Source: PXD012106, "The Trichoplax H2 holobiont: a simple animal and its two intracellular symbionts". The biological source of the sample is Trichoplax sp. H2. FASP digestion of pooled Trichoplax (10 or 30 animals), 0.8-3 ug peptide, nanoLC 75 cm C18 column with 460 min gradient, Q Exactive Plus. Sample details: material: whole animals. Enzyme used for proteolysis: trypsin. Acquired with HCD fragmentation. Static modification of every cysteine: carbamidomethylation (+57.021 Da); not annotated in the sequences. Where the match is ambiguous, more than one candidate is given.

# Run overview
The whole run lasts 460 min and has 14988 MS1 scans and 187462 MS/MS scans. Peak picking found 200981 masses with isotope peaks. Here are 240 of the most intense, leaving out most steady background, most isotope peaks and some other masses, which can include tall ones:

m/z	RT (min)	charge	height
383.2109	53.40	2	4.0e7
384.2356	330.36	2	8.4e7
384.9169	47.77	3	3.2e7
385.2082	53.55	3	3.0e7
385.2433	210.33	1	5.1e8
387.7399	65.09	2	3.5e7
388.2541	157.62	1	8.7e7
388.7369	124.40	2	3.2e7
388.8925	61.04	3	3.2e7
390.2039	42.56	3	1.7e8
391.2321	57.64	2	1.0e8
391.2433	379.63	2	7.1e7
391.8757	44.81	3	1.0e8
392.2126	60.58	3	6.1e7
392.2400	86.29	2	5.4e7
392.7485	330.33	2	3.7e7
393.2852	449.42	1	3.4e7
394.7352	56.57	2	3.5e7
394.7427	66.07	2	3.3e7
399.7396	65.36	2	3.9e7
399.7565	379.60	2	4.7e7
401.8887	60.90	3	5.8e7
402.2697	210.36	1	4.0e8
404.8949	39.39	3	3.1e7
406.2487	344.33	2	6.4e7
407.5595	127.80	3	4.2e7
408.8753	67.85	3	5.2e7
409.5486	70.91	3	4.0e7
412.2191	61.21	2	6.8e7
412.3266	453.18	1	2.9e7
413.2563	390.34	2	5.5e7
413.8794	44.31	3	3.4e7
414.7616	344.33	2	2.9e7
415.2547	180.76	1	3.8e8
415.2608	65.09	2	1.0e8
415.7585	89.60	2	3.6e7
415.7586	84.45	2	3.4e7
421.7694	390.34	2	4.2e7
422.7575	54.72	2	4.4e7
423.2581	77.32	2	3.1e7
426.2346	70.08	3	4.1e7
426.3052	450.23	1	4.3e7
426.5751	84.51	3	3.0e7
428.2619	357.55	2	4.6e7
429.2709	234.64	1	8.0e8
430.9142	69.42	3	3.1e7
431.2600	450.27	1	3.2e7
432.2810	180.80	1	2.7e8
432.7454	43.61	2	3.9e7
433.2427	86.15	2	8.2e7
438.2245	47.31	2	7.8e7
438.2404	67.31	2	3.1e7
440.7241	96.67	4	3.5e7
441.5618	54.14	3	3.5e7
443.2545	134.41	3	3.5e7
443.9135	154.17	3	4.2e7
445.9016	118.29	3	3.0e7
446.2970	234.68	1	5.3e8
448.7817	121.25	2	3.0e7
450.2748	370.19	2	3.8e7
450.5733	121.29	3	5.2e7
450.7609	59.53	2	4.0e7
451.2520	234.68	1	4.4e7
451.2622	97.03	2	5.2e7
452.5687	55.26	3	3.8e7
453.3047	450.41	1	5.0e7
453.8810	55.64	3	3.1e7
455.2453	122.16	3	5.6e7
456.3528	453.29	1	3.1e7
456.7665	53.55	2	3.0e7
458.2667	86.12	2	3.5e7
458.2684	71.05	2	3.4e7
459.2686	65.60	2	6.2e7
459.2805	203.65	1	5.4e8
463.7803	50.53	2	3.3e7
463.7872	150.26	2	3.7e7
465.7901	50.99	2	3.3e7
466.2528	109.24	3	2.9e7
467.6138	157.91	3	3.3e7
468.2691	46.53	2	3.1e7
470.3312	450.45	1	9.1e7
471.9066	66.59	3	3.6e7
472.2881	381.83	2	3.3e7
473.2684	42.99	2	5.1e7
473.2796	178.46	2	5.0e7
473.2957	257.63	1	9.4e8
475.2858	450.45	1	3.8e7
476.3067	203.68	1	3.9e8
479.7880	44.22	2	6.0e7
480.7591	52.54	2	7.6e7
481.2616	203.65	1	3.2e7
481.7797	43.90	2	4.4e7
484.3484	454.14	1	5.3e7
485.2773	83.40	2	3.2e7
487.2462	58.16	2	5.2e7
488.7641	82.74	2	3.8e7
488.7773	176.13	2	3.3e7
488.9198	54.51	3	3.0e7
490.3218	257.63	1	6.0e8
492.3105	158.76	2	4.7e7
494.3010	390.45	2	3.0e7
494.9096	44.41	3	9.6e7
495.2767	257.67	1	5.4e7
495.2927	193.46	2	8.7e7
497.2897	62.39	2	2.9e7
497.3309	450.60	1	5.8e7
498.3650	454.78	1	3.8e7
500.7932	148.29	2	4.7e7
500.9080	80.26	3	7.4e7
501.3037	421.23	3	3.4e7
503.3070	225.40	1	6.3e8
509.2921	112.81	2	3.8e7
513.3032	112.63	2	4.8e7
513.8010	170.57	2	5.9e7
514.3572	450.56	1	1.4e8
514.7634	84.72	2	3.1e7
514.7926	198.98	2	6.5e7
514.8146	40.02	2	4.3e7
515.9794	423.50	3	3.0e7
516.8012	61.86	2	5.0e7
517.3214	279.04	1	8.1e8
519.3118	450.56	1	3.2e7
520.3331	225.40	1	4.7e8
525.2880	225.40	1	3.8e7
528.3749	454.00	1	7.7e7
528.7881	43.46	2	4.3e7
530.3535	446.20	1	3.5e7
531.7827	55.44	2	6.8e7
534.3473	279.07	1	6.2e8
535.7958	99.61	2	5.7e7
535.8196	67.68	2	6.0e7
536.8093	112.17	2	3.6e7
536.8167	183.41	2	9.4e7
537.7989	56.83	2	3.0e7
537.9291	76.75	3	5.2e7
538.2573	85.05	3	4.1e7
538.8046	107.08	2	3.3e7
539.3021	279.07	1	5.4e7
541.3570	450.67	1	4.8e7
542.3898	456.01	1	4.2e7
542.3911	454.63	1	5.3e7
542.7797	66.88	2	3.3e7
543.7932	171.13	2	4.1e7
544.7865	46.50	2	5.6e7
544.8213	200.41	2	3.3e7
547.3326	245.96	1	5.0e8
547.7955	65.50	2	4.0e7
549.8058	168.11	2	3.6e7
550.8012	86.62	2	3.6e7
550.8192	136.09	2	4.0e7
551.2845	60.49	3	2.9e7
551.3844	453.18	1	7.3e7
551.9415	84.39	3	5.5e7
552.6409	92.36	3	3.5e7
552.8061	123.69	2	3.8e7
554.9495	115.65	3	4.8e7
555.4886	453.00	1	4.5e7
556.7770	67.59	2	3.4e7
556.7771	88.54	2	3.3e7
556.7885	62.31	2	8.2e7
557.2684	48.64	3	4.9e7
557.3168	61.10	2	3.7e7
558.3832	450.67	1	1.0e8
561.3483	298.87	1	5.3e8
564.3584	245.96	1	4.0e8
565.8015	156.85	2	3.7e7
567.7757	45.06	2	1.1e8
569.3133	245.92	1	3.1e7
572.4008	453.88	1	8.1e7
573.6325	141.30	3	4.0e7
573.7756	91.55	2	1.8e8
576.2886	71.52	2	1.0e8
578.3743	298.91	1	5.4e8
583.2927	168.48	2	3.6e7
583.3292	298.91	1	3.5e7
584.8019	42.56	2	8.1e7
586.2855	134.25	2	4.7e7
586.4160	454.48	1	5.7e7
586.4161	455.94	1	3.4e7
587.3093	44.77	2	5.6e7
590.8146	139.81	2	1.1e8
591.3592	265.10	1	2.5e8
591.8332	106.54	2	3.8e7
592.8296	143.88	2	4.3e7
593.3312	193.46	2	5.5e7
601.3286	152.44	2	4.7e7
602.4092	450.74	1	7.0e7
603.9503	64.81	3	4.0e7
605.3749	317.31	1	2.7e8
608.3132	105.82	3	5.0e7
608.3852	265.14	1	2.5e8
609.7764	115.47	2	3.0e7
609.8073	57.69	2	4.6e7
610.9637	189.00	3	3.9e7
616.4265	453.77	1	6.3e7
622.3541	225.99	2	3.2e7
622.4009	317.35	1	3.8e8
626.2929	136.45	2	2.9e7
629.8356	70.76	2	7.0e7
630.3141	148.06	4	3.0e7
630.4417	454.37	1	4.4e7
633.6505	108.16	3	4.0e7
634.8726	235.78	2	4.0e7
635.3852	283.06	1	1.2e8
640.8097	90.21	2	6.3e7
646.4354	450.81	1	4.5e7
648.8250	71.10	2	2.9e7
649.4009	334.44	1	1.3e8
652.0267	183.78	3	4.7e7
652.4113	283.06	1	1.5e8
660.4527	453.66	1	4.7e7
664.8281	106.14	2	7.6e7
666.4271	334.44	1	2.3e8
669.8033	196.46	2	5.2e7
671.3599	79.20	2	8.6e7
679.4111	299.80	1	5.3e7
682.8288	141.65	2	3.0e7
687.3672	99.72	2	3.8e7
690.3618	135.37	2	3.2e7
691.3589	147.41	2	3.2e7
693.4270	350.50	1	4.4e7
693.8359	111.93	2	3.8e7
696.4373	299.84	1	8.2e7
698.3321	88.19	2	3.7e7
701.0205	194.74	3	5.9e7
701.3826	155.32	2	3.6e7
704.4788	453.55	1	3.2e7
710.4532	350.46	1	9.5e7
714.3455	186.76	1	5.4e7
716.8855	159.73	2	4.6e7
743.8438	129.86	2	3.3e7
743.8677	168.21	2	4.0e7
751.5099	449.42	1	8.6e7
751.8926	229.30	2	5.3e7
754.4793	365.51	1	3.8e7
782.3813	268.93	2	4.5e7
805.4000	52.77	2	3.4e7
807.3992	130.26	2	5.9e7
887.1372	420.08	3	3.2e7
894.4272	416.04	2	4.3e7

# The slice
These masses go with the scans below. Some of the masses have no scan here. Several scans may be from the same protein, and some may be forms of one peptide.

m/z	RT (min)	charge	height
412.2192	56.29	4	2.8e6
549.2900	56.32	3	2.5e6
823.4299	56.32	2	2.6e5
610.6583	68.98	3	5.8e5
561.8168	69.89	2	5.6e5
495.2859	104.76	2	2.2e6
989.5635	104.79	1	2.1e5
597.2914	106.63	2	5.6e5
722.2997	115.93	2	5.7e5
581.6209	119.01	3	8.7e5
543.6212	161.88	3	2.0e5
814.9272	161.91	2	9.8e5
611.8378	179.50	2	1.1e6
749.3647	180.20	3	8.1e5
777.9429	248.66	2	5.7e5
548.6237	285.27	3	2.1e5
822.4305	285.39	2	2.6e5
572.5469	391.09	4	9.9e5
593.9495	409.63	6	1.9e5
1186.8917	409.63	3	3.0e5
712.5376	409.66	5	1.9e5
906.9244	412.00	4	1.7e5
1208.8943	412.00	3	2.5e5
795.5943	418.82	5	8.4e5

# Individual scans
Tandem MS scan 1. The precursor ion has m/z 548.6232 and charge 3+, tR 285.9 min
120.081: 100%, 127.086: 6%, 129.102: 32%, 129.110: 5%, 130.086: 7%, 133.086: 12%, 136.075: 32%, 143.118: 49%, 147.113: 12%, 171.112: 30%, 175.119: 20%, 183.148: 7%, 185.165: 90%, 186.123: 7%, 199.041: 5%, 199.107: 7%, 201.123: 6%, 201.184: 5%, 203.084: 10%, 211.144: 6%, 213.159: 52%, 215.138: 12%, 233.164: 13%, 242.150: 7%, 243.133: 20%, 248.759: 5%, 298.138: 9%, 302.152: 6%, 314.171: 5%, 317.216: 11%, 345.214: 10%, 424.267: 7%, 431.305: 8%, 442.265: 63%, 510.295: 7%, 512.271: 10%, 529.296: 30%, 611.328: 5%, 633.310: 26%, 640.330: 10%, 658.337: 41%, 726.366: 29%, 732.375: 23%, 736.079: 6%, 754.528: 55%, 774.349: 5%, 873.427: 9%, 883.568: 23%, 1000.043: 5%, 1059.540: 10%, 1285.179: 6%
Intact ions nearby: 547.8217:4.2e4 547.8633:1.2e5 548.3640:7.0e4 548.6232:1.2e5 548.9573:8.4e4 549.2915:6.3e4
Fragment ions:
imm. F 120.081
y1-H2O 129.102
y1-NH3 130.086
y1 147.113
a2 171.112
b2 199.107
internal PEA 298.138
internal EAL 314.171
y3 345.214
y4 442.265
b5 512.271
y5 529.296
y6-H2O 640.330
y6 658.337
b7 726.366
b8 873.427
Top hit: TPEALVDFLESPPTK
Conf.: 0.99

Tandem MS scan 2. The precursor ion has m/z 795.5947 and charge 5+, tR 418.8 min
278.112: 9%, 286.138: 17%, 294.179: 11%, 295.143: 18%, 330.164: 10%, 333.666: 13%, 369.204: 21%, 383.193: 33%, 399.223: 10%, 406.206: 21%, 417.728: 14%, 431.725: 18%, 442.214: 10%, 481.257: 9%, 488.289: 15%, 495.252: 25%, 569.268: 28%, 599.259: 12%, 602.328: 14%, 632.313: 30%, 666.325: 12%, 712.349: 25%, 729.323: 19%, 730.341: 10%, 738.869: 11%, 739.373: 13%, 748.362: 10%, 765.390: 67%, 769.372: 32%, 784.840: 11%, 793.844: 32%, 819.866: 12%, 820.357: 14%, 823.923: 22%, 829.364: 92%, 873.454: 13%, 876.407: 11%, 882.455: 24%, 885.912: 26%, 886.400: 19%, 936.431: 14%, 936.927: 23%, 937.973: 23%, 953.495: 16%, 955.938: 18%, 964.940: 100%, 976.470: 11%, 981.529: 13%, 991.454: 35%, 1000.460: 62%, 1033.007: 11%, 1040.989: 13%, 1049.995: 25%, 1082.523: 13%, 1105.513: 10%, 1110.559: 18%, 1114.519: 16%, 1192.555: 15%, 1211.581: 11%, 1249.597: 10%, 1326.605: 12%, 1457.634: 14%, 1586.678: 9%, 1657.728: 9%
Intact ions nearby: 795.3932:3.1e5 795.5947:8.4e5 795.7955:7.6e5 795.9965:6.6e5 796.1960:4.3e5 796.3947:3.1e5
Fragment ions:
b2 278.112
internal VGE 286.138
y2 294.179
internal SEI 330.164
b5^2 333.666
b6^2 383.193
internal LGVE 399.223
b3 406.206
b7^2 431.725
b8^2 481.257
y4 495.252
b4 569.268
y5 632.313
b5 666.325
y12^2 729.323
b13^2 738.869
b13^2 iso1 739.373
b6-NH3 748.362
b6 765.390
y6 769.372
y13-H2O^2 784.840
y13^2 793.844
y14-H2O^2 820.357
b15^2 823.923
y14^2 829.364
b16^2 873.454
y7 882.455
y15^2 885.912
y16^2 936.431
y16^2 iso1 936.927
b17^2 937.973
y8 953.495
y17-H2O^2 955.938
y17^2 964.940
y18-H2O^2 991.454
y18^2 1000.460
y19-H2O^2 1040.989
y19^2 1049.995
y9 1082.523
y20-H2O^2 1105.513
y20^2 1114.519
y22^2 1192.555
y10 1211.581
y11 1326.605
y12 1457.634
y13 1586.678
y14 1657.728
Top hit: YNKYPVPVGESEILGVEVAGTIAEMDEEALHHSNFK selected as M+1
Conf.: 0.99

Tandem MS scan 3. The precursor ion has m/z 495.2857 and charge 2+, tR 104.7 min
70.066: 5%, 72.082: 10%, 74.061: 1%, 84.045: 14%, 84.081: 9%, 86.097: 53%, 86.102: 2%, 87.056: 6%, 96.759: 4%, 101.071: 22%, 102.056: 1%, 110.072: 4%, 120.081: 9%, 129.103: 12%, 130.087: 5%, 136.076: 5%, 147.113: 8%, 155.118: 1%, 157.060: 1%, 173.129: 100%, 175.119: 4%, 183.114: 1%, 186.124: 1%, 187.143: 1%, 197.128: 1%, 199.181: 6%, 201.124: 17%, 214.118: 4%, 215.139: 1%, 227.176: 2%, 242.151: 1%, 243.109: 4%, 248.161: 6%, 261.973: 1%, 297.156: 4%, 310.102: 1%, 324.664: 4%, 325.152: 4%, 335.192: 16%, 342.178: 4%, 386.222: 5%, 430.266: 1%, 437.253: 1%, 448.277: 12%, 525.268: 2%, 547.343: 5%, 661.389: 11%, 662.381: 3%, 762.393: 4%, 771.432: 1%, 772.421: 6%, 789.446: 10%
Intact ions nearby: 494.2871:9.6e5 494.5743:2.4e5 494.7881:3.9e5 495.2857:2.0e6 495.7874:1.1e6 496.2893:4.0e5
Fragment ions:
imm. V 72.082
imm. T 74.061
imm. Q-NH3 84.045
imm. K-NH3 84.081
imm. L/I 86.097
imm. N 87.056
imm. Q 101.071
y1-H2O 129.103
y1-NH3 130.087
y1 147.113
a2 173.129
b2-H2O 183.114
internal NV-CO 186.124
b2 201.124
internal NV 214.118
internal LQ 242.151
internal QN 243.109
y2 248.161
y3 335.192
internal QNV 342.178
y7-H2O^2 386.222
y4-H2O 430.266
y4 448.277
b5-NH3 525.268
y5 547.343
y6 661.389
y7-H2O 771.432
y7-NH3 772.421
y7 789.446
Top hit: SLQNVLSTK
Conf.: 0.99

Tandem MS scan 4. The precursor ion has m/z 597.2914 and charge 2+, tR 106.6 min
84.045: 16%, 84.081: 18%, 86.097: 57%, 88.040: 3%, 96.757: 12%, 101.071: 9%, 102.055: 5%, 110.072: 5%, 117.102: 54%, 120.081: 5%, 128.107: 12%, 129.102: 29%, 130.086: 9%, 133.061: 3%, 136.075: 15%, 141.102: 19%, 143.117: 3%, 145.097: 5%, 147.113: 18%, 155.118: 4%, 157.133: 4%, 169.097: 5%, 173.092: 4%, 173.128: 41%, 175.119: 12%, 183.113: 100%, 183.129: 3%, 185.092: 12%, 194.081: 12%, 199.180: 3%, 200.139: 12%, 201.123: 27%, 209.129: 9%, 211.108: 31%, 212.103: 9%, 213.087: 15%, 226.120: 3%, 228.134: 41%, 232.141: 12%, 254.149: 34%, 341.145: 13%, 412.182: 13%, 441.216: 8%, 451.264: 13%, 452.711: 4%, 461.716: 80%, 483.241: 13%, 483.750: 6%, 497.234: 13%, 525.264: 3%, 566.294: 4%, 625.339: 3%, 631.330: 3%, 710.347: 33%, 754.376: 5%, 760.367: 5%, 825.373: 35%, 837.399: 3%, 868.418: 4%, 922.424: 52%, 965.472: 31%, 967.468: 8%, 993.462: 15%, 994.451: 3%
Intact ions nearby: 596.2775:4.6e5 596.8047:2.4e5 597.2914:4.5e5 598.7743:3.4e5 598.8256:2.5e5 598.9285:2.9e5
Fragment ions:
imm. L/I 86.097
imm. D 88.040
imm. Y 136.075
internal AP-CO 141.102
internal TA-CO 145.097
internal AP 169.097
internal TA 173.092
a2 173.128
y1 175.119
b2-H2O 183.113
internal PD-CO 185.092
b2 201.123
internal PD 213.087
b3-H2O 254.149
internal APDG 341.145
y3 451.264
y8-H2O^2 452.711
y8^2 461.716
y9^2 497.234
y4 566.294
y6 710.347
y7 825.373
y8 922.424
y9 993.462
Top hit: VTAPDGSDIYR
Conf.: 0.99

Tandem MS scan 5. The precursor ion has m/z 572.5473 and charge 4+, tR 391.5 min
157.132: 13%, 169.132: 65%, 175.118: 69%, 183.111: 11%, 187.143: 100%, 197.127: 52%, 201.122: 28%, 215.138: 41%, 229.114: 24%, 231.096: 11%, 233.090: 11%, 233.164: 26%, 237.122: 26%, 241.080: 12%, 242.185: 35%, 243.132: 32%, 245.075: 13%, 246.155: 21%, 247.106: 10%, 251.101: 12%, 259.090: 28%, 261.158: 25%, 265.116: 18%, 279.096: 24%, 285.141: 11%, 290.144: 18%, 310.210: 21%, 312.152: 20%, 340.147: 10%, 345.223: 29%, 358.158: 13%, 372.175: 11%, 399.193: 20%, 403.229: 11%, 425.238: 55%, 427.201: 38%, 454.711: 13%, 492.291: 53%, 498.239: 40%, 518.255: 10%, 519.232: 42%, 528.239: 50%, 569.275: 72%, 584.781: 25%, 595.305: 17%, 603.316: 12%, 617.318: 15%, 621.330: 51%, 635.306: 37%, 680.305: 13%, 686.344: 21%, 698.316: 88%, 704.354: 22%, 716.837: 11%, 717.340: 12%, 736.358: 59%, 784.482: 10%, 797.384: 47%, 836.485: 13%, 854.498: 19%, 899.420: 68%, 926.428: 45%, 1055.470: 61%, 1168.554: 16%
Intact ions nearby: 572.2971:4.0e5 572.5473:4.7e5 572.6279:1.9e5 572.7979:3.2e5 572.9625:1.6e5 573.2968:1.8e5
Fragment ions:
internal PV-CO 169.132
y1 175.118
internal TI-CO 187.143
internal PV 197.127
internal TI 215.138
internal EE-CO 231.096
internal TY-CO 237.122
internal EE-H2O 241.080
b2 242.185
internal IE 243.132
internal TY-H2O 247.106
internal EE 259.090
internal TY 265.116
y5^2 285.141
y2 290.144
internal PVL 310.210
internal EEV-H2O 340.147
internal EEV 358.158
internal IEE 372.175
y7^2 399.193
internal PVLD 425.238
y3 427.201
y8-H2O^2 454.711
y4 498.239
y9-H2O^2 519.232
y9^2 528.239
y5 569.275
y10^2 584.781
y11^2 635.306
y6-H2O 680.305
y6 698.316
y12^2 716.837
y12^2 iso1 717.340
y7 797.384
b8-H2O 836.485
b8 854.498
y8 926.428
y9 1055.470
y10 1168.554
Top hit: LKPVLDSTYTIEEVEAAHDR selected as M+1
Conf.: 0.99

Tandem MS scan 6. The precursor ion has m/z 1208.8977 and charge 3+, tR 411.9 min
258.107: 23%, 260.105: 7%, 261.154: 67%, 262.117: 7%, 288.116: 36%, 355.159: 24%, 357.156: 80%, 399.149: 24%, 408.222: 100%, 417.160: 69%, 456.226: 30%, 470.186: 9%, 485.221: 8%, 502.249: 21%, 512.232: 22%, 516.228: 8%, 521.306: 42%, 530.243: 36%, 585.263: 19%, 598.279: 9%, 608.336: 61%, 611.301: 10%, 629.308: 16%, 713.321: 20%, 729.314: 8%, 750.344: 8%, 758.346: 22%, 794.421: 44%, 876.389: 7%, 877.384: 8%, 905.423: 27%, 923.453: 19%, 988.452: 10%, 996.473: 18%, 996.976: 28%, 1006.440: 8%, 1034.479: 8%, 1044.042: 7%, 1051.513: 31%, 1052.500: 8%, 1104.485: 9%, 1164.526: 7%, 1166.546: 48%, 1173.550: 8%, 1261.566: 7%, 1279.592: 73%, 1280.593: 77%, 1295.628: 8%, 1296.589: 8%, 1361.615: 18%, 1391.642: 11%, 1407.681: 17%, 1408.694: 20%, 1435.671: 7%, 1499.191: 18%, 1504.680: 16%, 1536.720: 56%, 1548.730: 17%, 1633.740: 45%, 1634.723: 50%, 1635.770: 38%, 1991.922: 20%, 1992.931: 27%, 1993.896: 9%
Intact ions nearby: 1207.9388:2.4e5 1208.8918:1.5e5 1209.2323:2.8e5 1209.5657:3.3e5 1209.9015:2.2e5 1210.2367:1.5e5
Fragment ions:
internal QE 258.107
internal MQ 260.105
y2 261.154
internal FN 262.117
b3 288.116
internal PQE 355.159
internal PMQ 357.156
b4-H2O 399.149
y3 408.222
b4 417.160
internal PMQV 456.226
internal DPQE 470.186
a5 502.249
b5-H2O 512.232
y4 521.306
b5 530.243
internal PMQVE 585.263
y5 608.336
b6-H2O 611.301
b6 629.308
internal PMQVEQ 713.321
b7 758.346
y6 794.421
b8 905.423
y7 923.453
y16^2 996.473
y16^2 iso1 996.976
y8-NH3 1034.479
y8 1051.513
y17-NH3^2 1052.500
b20-H2O^2 1164.526
y9 1166.546
b20^2 1173.550
b11-H2O 1261.566
b11 1279.592
b11 iso1 1280.593
y11 1407.681
y11 iso1 1408.694
b13 1504.680
y12 1536.720
b14 1633.740
y13 1635.770
y16 1991.922
y16 iso1 1992.931
Top hit: TADEIVEFMKDPQEPMQVEQLDQEWSLFNK
Conf.: 0.99

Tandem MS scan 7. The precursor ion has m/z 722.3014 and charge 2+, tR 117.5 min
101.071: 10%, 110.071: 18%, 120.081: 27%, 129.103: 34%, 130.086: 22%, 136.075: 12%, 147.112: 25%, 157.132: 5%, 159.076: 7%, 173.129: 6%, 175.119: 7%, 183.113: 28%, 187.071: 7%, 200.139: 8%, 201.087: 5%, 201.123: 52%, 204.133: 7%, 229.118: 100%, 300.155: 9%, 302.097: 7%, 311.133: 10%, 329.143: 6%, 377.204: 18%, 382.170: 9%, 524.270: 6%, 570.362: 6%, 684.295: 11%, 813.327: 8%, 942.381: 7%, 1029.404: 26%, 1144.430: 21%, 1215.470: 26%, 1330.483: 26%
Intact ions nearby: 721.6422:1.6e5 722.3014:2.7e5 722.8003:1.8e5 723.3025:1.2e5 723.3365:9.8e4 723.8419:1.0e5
Fragment ions:
imm. F 120.081
y1-H2O 129.103
y1-NH3 130.086
y1 147.112
internal DA-CO 159.076
internal DA 187.071
a2 201.123
b2 229.118
b3 300.155
internal DAD 302.097
y3 377.204
y4 524.270
y5 684.295
y6 813.327
y7 942.381
y8 1029.404
y9 1144.430
y10 1215.470
y11 1330.483
Top hit: IDADSEECFTEK
Conf.: 0.99

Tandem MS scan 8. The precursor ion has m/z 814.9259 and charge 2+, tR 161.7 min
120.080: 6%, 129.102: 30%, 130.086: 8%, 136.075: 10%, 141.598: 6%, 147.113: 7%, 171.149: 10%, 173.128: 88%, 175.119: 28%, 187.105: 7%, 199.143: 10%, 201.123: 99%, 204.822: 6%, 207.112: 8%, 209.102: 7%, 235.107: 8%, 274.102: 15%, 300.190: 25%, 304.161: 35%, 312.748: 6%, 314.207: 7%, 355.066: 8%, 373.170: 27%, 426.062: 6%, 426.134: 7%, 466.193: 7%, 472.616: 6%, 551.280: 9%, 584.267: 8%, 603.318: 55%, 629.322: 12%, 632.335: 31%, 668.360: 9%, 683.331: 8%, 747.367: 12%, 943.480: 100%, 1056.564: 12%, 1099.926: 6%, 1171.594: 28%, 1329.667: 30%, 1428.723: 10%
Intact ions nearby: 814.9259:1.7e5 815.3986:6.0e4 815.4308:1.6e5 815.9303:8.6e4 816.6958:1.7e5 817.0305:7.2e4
Fragment ions:
y1-H2O 129.102
y1-NH3 130.086
y1 147.113
internal VV-CO 171.149
a2 173.128
internal VS 187.105
internal VV 199.143
b2 201.123
internal SAD 274.102
b3 300.190
internal VSAD 373.170
internal PVDGSQ 584.267
y6 632.335
b7-H2O 668.360
y7 747.367
y9 943.480
y10 1056.564
y11 1171.594
y13 1329.667
y14 1428.723
Top hit: TVVSADLPVDGSQVNK
Conf.: 0.99

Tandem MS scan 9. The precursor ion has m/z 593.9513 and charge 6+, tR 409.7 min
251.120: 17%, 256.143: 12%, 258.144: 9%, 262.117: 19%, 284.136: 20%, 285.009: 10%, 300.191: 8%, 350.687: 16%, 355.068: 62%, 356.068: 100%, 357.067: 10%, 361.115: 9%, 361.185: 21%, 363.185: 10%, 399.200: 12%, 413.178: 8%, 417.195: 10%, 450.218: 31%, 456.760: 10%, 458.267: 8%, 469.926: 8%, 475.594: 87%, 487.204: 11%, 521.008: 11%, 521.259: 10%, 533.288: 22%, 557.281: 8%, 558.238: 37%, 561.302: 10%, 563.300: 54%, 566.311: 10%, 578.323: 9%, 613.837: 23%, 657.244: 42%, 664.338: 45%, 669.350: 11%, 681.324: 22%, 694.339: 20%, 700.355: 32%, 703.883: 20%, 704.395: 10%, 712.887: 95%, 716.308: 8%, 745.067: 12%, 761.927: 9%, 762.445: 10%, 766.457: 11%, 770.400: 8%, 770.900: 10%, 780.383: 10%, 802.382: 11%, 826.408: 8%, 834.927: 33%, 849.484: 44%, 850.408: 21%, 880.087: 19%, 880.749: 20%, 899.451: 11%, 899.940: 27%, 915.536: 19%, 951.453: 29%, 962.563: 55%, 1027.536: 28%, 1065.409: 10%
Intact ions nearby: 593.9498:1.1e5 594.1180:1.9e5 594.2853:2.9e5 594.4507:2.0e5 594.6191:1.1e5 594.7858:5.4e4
Fragment ions:
y2-H2O 258.144
b3 300.191
y6^2 350.687
internal MND 361.115
internal VNF 361.185
y3 363.185
internal PWE 413.178
internal LSSE 417.195
y4 450.218
y8^2 456.760
y13^3 475.594
internal DPHH 487.204
internal PHHDA 558.238
b5 561.302
y5 563.300
y10^2 578.323
y11^2 613.837
internal PWEED 657.244
y18^3 694.339
y6 700.355
y13-H2O^2 703.883
y13^2 712.887
y14^2 770.400
y14^2 iso1 770.900
y15-NH3^2 826.408
y15^2 834.927
y23^3 880.087
y16^2 899.451
y9 1027.536
Top hit: SLVNFMNDPHHDAPWEEDPTAKDVLHLSSEK
Conf.: 0.99

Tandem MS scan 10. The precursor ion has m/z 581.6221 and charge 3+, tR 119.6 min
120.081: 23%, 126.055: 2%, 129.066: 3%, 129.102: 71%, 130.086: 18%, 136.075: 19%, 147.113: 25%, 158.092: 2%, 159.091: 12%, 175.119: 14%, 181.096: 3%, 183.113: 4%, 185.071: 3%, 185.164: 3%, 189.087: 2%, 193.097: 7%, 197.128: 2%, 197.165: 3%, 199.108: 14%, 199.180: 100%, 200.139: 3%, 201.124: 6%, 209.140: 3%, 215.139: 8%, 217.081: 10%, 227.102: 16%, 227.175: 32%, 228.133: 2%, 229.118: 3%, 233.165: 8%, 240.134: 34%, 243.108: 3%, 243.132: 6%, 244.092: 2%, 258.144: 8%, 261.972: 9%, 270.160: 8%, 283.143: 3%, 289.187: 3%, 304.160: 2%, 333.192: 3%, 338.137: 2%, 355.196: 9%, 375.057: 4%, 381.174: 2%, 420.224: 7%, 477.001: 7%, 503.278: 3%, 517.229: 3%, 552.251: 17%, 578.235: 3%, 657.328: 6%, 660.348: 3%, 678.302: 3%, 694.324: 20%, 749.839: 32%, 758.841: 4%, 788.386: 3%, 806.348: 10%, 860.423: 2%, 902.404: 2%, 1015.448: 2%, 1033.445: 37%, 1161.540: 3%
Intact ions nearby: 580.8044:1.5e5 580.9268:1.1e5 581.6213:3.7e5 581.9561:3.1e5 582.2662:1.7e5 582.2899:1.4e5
Fragment ions:
y1-H2O 129.102
y1-NH3 130.086
y1 147.113
imm. W 159.091
internal ES-CO 189.087
internal EP-CO 199.108
a2 199.180
internal IE-CO 215.139
internal ES 217.081
internal EP 227.102
b2 227.175
internal EK-H2O 240.134
internal IE 243.132
internal EK 258.144
y2 333.192
internal PEK 355.196
y3 420.224
y8^2 517.229
y5 678.302
y11^2 694.324
y12-H2O^2 749.839
y12^2 758.841
y8 1033.445
y9 1161.540
Top hit: LIEPEKPEEEESWK
Conf.: 0.99

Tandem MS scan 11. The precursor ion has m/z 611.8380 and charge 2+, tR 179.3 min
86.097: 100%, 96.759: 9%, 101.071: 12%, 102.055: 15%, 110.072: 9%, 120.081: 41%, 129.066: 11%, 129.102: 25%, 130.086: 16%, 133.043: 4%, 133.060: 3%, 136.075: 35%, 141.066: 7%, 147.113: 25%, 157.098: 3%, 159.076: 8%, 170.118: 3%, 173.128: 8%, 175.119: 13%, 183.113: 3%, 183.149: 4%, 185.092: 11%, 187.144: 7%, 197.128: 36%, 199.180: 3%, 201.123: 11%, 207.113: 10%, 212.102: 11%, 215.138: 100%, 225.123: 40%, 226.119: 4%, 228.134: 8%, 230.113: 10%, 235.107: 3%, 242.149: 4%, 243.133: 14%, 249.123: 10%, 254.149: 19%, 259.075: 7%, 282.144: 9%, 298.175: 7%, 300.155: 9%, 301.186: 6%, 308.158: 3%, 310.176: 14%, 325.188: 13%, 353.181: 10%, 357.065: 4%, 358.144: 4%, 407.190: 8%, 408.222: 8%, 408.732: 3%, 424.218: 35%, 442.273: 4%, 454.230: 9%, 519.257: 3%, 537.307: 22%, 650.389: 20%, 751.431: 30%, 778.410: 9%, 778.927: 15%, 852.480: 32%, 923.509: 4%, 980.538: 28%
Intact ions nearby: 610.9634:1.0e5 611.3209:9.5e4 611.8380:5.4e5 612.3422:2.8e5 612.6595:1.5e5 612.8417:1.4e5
Fragment ions:
imm. L/I 86.097
internal GA-CO 101.071
a1 102.055
internal GA 129.066
y1-H2O 129.102
y1-NH3 130.086
imm. Y 136.075
y1 147.113
internal GAT-H2O 212.102
a2 215.138
b2-H2O 225.123
internal IN 228.134
internal GAT 230.113
internal LGA 242.149
b2 243.133
b3-H2O 282.144
b3 300.155
y2 310.176
b4-H2O 353.181
y3-NH3 407.190
y3 424.218
b5-H2O 454.230
y4 537.307
y5 650.389
y6 751.431
y7 852.480
y8 923.509
y9 980.538
Top hit: ELGATTLINYK
Conf.: 0.99

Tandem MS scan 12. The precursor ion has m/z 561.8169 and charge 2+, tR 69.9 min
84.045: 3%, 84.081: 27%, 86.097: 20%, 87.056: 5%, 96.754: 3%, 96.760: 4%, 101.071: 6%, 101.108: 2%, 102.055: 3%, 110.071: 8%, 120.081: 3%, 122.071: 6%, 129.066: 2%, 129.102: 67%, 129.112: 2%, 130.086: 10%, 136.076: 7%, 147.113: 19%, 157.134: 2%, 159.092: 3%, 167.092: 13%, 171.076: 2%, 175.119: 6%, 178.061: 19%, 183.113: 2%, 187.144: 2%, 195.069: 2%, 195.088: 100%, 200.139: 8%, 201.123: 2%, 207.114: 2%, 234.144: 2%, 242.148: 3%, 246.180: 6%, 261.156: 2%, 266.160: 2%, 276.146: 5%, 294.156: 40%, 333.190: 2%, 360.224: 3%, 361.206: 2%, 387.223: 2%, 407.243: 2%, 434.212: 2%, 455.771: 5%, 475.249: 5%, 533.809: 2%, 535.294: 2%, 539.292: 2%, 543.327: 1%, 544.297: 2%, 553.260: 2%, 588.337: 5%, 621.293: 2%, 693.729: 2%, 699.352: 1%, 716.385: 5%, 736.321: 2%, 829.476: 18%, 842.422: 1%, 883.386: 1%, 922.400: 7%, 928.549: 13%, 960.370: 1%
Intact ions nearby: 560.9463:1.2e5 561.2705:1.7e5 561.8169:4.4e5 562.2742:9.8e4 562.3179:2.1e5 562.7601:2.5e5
Fragment ions:
imm. Q-NH3 84.045
imm. K-NH3 84.081
imm. L/I 86.097
imm. N 87.056
imm. Q 101.071
imm. K 101.108
imm. H 110.071
y1-H2O 129.102
y1-NH3 130.086
y1 147.113
a2 167.092
b2 195.088
internal IQ 242.148
y2 246.180
a3 266.160
b3-H2O 276.146
b3 294.156
y3 360.224
b4 407.243
y8-H2O^2 455.771
y4 475.249
b5 535.294
y5 588.337
y6 716.385
y7 829.476
y8 928.549
Top hit: GHVIQIDNVK
Conf.: 0.99

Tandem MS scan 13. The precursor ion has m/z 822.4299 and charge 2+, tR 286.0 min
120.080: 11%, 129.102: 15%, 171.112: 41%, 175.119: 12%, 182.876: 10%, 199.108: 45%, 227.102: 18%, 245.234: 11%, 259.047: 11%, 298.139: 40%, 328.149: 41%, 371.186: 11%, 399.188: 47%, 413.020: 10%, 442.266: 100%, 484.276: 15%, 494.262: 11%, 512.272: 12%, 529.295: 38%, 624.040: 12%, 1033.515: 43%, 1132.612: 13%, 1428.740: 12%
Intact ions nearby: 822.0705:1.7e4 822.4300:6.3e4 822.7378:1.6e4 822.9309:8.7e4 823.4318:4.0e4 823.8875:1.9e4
The same neutral mass as scan 1, at another charge and at about the same time. Recurring here: that scan's b2, b5, y4 and y5.
Fragment ions:
imm. F 120.080
y1-H2O 129.102
a2 171.112
b2 199.108
internal PE 227.102
internal PEA 298.139
b3 328.149
b4 399.188
y4 442.266
a5 484.276
b5-H2O 494.262
b5 512.272
y5 529.295
y9 1033.515
y13-NH3 1428.740
Top hit: TPEALVDFLESPPTK
Conf.: 0.99

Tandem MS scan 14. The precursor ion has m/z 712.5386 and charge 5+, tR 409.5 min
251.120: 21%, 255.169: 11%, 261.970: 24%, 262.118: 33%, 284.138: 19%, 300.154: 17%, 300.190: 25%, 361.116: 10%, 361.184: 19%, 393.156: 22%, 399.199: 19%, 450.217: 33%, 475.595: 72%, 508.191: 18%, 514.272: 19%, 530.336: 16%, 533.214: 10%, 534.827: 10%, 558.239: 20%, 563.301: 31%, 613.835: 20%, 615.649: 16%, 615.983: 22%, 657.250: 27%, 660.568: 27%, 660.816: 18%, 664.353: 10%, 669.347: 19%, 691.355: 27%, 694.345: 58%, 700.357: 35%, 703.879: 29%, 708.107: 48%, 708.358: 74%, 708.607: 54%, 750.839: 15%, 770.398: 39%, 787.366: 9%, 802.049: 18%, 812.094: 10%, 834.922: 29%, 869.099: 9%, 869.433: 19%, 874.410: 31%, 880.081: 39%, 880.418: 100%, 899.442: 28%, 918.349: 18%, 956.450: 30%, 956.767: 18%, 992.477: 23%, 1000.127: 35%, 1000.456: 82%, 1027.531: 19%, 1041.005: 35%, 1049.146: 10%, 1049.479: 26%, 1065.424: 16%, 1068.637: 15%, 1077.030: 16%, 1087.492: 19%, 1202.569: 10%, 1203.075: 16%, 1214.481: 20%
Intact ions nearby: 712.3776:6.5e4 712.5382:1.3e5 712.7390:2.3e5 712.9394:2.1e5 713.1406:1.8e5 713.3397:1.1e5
Same neutral mass as scan 9, in a different charge state and at about the same time. Recurring here: scan 9's y9, y11^2, y13^3, y14^2, y15^2, y16^2, y18^3 and y23^3.
Fragment ions:
internal NF 262.118
internal PW 284.138
b3 300.190
internal MND 361.116
internal VNF 361.184
internal NFM 393.156
y4 450.217
y13^3 475.595
y9^2 514.272
internal PHHDA 558.239
y5 563.301
y11^2 613.835
internal PWEED 657.250
y12^2 664.353
y18^3 694.345
y6 700.357
y13-H2O^2 703.879
y14^2 770.398
y21^3 802.049
y15^2 834.922
y23^3 880.081
y23^3 iso1 880.418
y16^2 899.442
y25^3 956.450
y17^2 992.477
y26^3 1000.127
b9-H2O 1000.456
y9 1027.531
y18^2 1041.005
y27^3 1049.146
y27^3 iso1 1049.479
y21^2 1202.569
y21^2 iso1 1203.075
Top hit: SLVNFMNDPHHDAPWEEDPTAKDVLHLSSEK
Conf.: 0.99

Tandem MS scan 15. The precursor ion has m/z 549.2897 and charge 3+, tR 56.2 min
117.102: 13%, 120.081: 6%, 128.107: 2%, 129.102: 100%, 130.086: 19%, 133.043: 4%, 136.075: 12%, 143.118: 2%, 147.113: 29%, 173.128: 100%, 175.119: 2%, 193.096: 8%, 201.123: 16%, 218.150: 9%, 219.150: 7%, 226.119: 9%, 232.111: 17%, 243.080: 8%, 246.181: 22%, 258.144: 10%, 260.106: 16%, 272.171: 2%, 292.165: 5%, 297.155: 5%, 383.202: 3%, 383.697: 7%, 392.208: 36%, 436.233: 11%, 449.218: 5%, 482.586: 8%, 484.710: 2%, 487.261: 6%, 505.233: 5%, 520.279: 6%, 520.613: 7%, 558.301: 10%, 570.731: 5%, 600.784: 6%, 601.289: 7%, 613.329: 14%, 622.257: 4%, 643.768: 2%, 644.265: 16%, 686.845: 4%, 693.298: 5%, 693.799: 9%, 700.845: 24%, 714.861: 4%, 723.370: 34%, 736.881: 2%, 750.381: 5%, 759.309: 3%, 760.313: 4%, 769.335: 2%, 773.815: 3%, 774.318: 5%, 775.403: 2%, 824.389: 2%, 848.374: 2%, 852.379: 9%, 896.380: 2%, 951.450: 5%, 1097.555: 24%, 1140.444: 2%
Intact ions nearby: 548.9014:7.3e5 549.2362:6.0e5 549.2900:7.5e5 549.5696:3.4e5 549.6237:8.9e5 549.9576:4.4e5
Fragment ions:
y1-H2O 129.102
y1-NH3 130.086
imm. Y 136.075
y1 147.113
a2 173.128
b2 201.123
y2 246.181
b3 258.144
internal YK 292.165
internal ERP 383.202
y7^2 436.233
y12^3 482.586
y13^3 520.279
y13^3 iso1 520.613
y10^2 613.329
b12^2 700.845
y12-NH3^2 714.861
y12^2 723.370
b13^2 750.381
b7 775.403
y9 1097.555
Top hit: SLGYKPEERPNEVK
Conf.: 0.99

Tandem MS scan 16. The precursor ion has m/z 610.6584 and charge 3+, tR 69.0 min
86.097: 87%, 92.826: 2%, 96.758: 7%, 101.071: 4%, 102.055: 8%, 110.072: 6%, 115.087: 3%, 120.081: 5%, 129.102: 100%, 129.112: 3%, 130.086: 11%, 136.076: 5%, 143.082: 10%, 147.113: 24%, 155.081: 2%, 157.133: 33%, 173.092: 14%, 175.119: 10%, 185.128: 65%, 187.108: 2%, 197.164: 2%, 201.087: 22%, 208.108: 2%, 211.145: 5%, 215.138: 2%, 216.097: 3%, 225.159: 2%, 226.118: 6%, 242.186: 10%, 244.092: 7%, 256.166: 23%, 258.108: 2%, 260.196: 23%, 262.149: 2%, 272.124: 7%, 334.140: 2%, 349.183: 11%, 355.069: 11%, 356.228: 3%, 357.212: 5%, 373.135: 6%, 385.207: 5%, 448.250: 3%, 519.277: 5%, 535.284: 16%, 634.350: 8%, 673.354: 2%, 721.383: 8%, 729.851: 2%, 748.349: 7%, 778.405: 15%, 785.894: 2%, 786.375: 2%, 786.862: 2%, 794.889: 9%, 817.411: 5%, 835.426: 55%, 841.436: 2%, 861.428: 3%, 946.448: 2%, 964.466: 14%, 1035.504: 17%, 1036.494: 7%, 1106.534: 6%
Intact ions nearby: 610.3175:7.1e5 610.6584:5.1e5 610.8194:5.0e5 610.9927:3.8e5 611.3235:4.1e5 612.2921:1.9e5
Fragment ions:
imm. L/I 86.097
imm. E 102.055
y1-H2O 129.102
y1-NH3 130.086
y1 147.113
b2-NH3 225.159
b2 242.186
y2 260.196
b3 356.228
y3-H2O 357.212
internal NEE 373.135
y5 519.277
y12^2 673.354
y7 748.349
b14^2 785.894
y14-NH3^2 786.375
y14^2 794.889
b7 841.436
y8 861.428
Top hit: LKNEEINKINDGSDIK
Conf.: 0.99
Further peaks fit a co-eluting peptide: IAAEGGSVSVSSR (2+, m/z 610.32): y1 175.119, b2 185.128, b3 256.166, y2 262.149, y3 349.183, b4 385.207, y4 448.250, y5 535.284, y6 634.350, y7 721.383, y8 778.405, y9 835.426, y10 964.466, y11 1035.504

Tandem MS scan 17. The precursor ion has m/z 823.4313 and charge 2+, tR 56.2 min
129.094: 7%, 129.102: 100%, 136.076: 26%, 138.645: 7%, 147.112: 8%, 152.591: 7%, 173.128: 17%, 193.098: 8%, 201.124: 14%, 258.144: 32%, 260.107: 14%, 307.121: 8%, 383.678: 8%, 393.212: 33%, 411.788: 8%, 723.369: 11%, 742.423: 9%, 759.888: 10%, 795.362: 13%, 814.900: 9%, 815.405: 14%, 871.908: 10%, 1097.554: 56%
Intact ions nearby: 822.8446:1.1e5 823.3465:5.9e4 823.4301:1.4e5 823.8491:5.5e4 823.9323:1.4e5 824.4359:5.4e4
The same neutral mass as scan 15, in a different charge state and at about the same time. The peaks in common include scan 15's b2, b3, y1, y9 and y12^2.
Fragment ions:
y1-H2O 129.102
imm. Y 136.076
y1 147.112
a2 173.128
b2 201.124
b3 258.144
y12^2 723.369
y6 742.423
y9 1097.554
Top hit: SLGYKPEERPNEVK
Conf.: 0.90

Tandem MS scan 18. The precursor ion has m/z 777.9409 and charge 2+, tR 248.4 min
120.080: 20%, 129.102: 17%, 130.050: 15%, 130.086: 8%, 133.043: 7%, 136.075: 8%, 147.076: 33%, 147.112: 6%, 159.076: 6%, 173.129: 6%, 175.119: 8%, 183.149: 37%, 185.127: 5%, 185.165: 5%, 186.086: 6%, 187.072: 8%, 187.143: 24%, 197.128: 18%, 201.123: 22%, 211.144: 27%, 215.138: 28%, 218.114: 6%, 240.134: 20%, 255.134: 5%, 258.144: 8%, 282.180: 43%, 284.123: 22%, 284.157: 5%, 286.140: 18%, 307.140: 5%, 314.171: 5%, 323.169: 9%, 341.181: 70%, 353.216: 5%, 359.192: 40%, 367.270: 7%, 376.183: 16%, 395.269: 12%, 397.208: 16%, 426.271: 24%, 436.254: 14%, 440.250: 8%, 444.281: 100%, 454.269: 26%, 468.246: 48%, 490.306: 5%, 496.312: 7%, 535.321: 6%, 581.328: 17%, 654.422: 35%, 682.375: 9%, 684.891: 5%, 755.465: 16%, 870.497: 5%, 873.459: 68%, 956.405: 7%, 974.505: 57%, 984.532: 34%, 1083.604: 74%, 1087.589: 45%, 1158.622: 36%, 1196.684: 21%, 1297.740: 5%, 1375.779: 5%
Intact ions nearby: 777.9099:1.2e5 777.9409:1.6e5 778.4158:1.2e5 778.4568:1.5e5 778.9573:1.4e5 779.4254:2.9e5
Fragment ions:
y1-H2O 129.102
y1-NH3 130.086
y1 147.112
b3-H2O 240.134
b3 258.144
b4-H2O 341.181
b4 359.192
y4-H2O 426.271
y4 444.281
b5-H2O 454.269
y6 654.422
y7 755.465
y8 870.497
y9 984.532
y10 1083.604
y11 1196.684
y12 1297.740
Top hit: GSLTIVNDTPLPSLK
Conf.: 0.99

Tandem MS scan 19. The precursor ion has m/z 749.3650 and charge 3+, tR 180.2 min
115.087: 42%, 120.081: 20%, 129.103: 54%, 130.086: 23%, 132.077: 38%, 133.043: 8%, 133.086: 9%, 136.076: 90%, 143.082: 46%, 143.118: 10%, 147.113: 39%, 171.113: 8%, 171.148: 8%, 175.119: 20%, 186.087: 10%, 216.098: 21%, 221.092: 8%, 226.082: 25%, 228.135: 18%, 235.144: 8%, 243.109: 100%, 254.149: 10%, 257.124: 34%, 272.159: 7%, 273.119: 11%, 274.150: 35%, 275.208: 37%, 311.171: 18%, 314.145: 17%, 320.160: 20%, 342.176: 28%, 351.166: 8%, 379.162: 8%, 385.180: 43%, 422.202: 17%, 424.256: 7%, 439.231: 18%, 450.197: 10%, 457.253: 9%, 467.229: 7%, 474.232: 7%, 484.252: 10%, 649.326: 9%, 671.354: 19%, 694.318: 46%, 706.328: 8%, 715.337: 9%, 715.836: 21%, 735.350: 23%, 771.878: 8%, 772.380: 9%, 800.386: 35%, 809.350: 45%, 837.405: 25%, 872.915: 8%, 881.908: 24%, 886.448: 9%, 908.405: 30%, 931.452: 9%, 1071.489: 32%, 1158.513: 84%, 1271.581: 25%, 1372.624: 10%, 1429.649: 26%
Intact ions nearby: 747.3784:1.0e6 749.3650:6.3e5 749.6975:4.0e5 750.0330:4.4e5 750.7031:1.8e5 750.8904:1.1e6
Fragment ions:
a2 115.087
y1-H2O 129.103
y1-NH3 130.086
imm. C(cam) 133.043
imm. Y 136.076
b2 143.082
internal GI-CO 143.118
y1 147.113
internal GI 171.113
internal AN 186.087
internal YG 221.092
internal QV 228.135
internal NQ 243.109
internal IGT-H2O 254.149
b3 257.124
internal IGT 272.159
y2 275.208
internal ANQ 314.145
internal VYG 320.160
internal NQV 342.176
b4 385.180
b5-NH3 467.229
b5 484.252
y6 694.318
y13-H2O^2 706.328
y13^2 715.337
y14^2 771.878
y14^2 iso1 772.380
y15^2 800.386
y7 809.350
y16-H2O^2 872.915
y16^2 881.908
y8 908.405
y17^2 931.452
y9 1071.489
y10 1158.513
y11 1271.581
y12 1372.624
y13 1429.649
Top hit: AANQVYGIGTLSYVDCGSDKK
Conf.: 0.99

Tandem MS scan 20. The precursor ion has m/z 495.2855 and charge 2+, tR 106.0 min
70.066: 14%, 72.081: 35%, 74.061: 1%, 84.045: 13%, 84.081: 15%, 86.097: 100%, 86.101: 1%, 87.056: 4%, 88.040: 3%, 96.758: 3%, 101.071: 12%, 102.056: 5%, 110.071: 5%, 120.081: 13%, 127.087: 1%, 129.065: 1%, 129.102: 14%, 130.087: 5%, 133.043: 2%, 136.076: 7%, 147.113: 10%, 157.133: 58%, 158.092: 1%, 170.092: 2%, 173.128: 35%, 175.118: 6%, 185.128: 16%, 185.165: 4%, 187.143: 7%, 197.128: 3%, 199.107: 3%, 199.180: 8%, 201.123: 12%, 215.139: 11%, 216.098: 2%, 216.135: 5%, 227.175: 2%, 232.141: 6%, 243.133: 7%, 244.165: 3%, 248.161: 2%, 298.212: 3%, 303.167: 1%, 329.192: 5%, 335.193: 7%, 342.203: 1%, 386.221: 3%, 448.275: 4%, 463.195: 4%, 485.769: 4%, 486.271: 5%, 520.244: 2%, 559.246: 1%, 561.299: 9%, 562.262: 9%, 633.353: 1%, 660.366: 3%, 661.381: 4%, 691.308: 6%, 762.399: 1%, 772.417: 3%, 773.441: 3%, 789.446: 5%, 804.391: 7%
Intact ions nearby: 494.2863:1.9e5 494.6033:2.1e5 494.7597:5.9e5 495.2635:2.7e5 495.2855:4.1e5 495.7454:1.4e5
Same precursor as scan 3. Shared peaks include that scan's b2, y1, y2, y3, y4, y6 and y7.
Fragment ions:
imm. V 72.081
imm. T 74.061
imm. Q-NH3 84.045
imm. K-NH3 84.081
imm. L/I 86.097
imm. N 87.056
imm. Q 101.071
y1-H2O 129.102
y1-NH3 130.087
y1 147.113
a2 173.128
b2 201.123
y2 248.161
y3 335.193
y7-H2O^2 386.221
y4 448.275
y6 661.381
y7-NH3 772.417
y7 789.446
Top hit: SLQNVLSTK
Conf.: 0.99

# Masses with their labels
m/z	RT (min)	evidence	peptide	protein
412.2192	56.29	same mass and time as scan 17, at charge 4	SLGYKPEERPNEVK	Thioredoxin domain-containing protein (B3RQ72)
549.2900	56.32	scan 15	SLGYKPEERPNEVK	Thioredoxin domain-containing protein (B3RQ72)
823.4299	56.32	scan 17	SLGYKPEERPNEVK	Thioredoxin domain-containing protein (B3RQ72)
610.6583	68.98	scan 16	LKNEEINKINDGSDIK	Thioredoxin domain-containing protein (B3RQ72)
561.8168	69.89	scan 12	GHVIQIDNVK	Thioredoxin domain-containing protein (B3RQ72)
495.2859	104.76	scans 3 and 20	SLQNVLSTK	Thioredoxin domain-containing protein (B3RQ72)
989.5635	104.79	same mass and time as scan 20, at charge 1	SLQNVLSTK	Thioredoxin domain-containing protein (B3RQ72)
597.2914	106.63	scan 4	VTAPDGSDIYR	GOLD domain-containing protein (B3S4C9)
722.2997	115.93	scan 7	IDADSEECFTEK	GOLD domain-containing protein (B3S4C9)
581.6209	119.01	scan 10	LIEPEKPEEEESWK	Thioredoxin domain-containing protein (B3RQ72)
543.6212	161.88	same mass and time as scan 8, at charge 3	TVVSADLPVDGSQVNK	Thioredoxin domain-containing protein (B3RQ72)
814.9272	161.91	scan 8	TVVSADLPVDGSQVNK	Thioredoxin domain-containing protein (B3RQ72)
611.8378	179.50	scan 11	ELGATTLINYK	Enoyl reductase (ER) domain-containing protein (B3RR52)
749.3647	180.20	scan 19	AANQVYGIGTLSYVDCGSDKK	Thioredoxin domain-containing protein (B3RQ72)
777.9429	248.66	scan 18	GSLTIVNDTPLPSLK	Enoyl reductase (ER) domain-containing protein (B3RR52)
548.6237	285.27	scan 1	TPEALVDFLESPPTK	Thioredoxin domain-containing protein (B3RQ72)
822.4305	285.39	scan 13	TPEALVDFLESPPTK	Thioredoxin domain-containing protein (B3RQ72)
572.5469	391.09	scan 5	LKPVLDSTYTIEEVEAAHDR selected as M+1	Enoyl reductase (ER) domain-containing protein (B3RR52)
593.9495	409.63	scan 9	SLVNFMNDPHHDAPWEEDPTAKDVLHLSSEK	Thioredoxin domain-containing protein (B3RQ72)
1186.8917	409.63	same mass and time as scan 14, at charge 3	SLVNFMNDPHHDAPWEEDPTAKDVLHLSSEK	Thioredoxin domain-containing protein (B3RQ72)
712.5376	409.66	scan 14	SLVNFMNDPHHDAPWEEDPTAKDVLHLSSEK	Thioredoxin domain-containing protein (B3RQ72)
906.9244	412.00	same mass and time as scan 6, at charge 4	TADEIVEFMKDPQEPMQVEQLDQEWSLFNK	Thioredoxin domain-containing protein (B3RQ72)
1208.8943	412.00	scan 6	TADEIVEFMKDPQEPMQVEQLDQEWSLFNK	Thioredoxin domain-containing protein (B3RQ72)
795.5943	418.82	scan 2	YNKYPVPVGESEILGVEVAGTIAEMDEEALHHSNFK selected as M+1	Enoyl reductase (ER) domain-containing protein (B3RR52)

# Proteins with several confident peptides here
- Scans 1, 3, 6, 8, 9, 10, 12, 13, 14, 15, 16, 17, 19 and 20: 10 peptides of Thioredoxin domain-containing protein (TRIADDRAFT_53799, B3RQ72, Trichoplax adhaerens). These scans cover residues 31-40, 73-93, 129-168, 236-249, 301-330, 433-446, 513-528, 534-549 and 722-736 of its 794 residues.
- Scans 2, 5, 11 and 18: 4 peptides of Enoyl reductase (ER) domain-containing protein (TRIADDRAFT_23019, B3RR52, Trichoplax adhaerens). These scans cover residues 10-24, 46-81, 184-194 and 297-316 of its 330 residues.
- Scans 4 and 7: 2 peptides of GOLD domain-containing protein (TRIADDRAFT_38063, B3S4C9, Trichoplax adhaerens). These scans cover residues 25-36 and 61-71 of its 206 residues.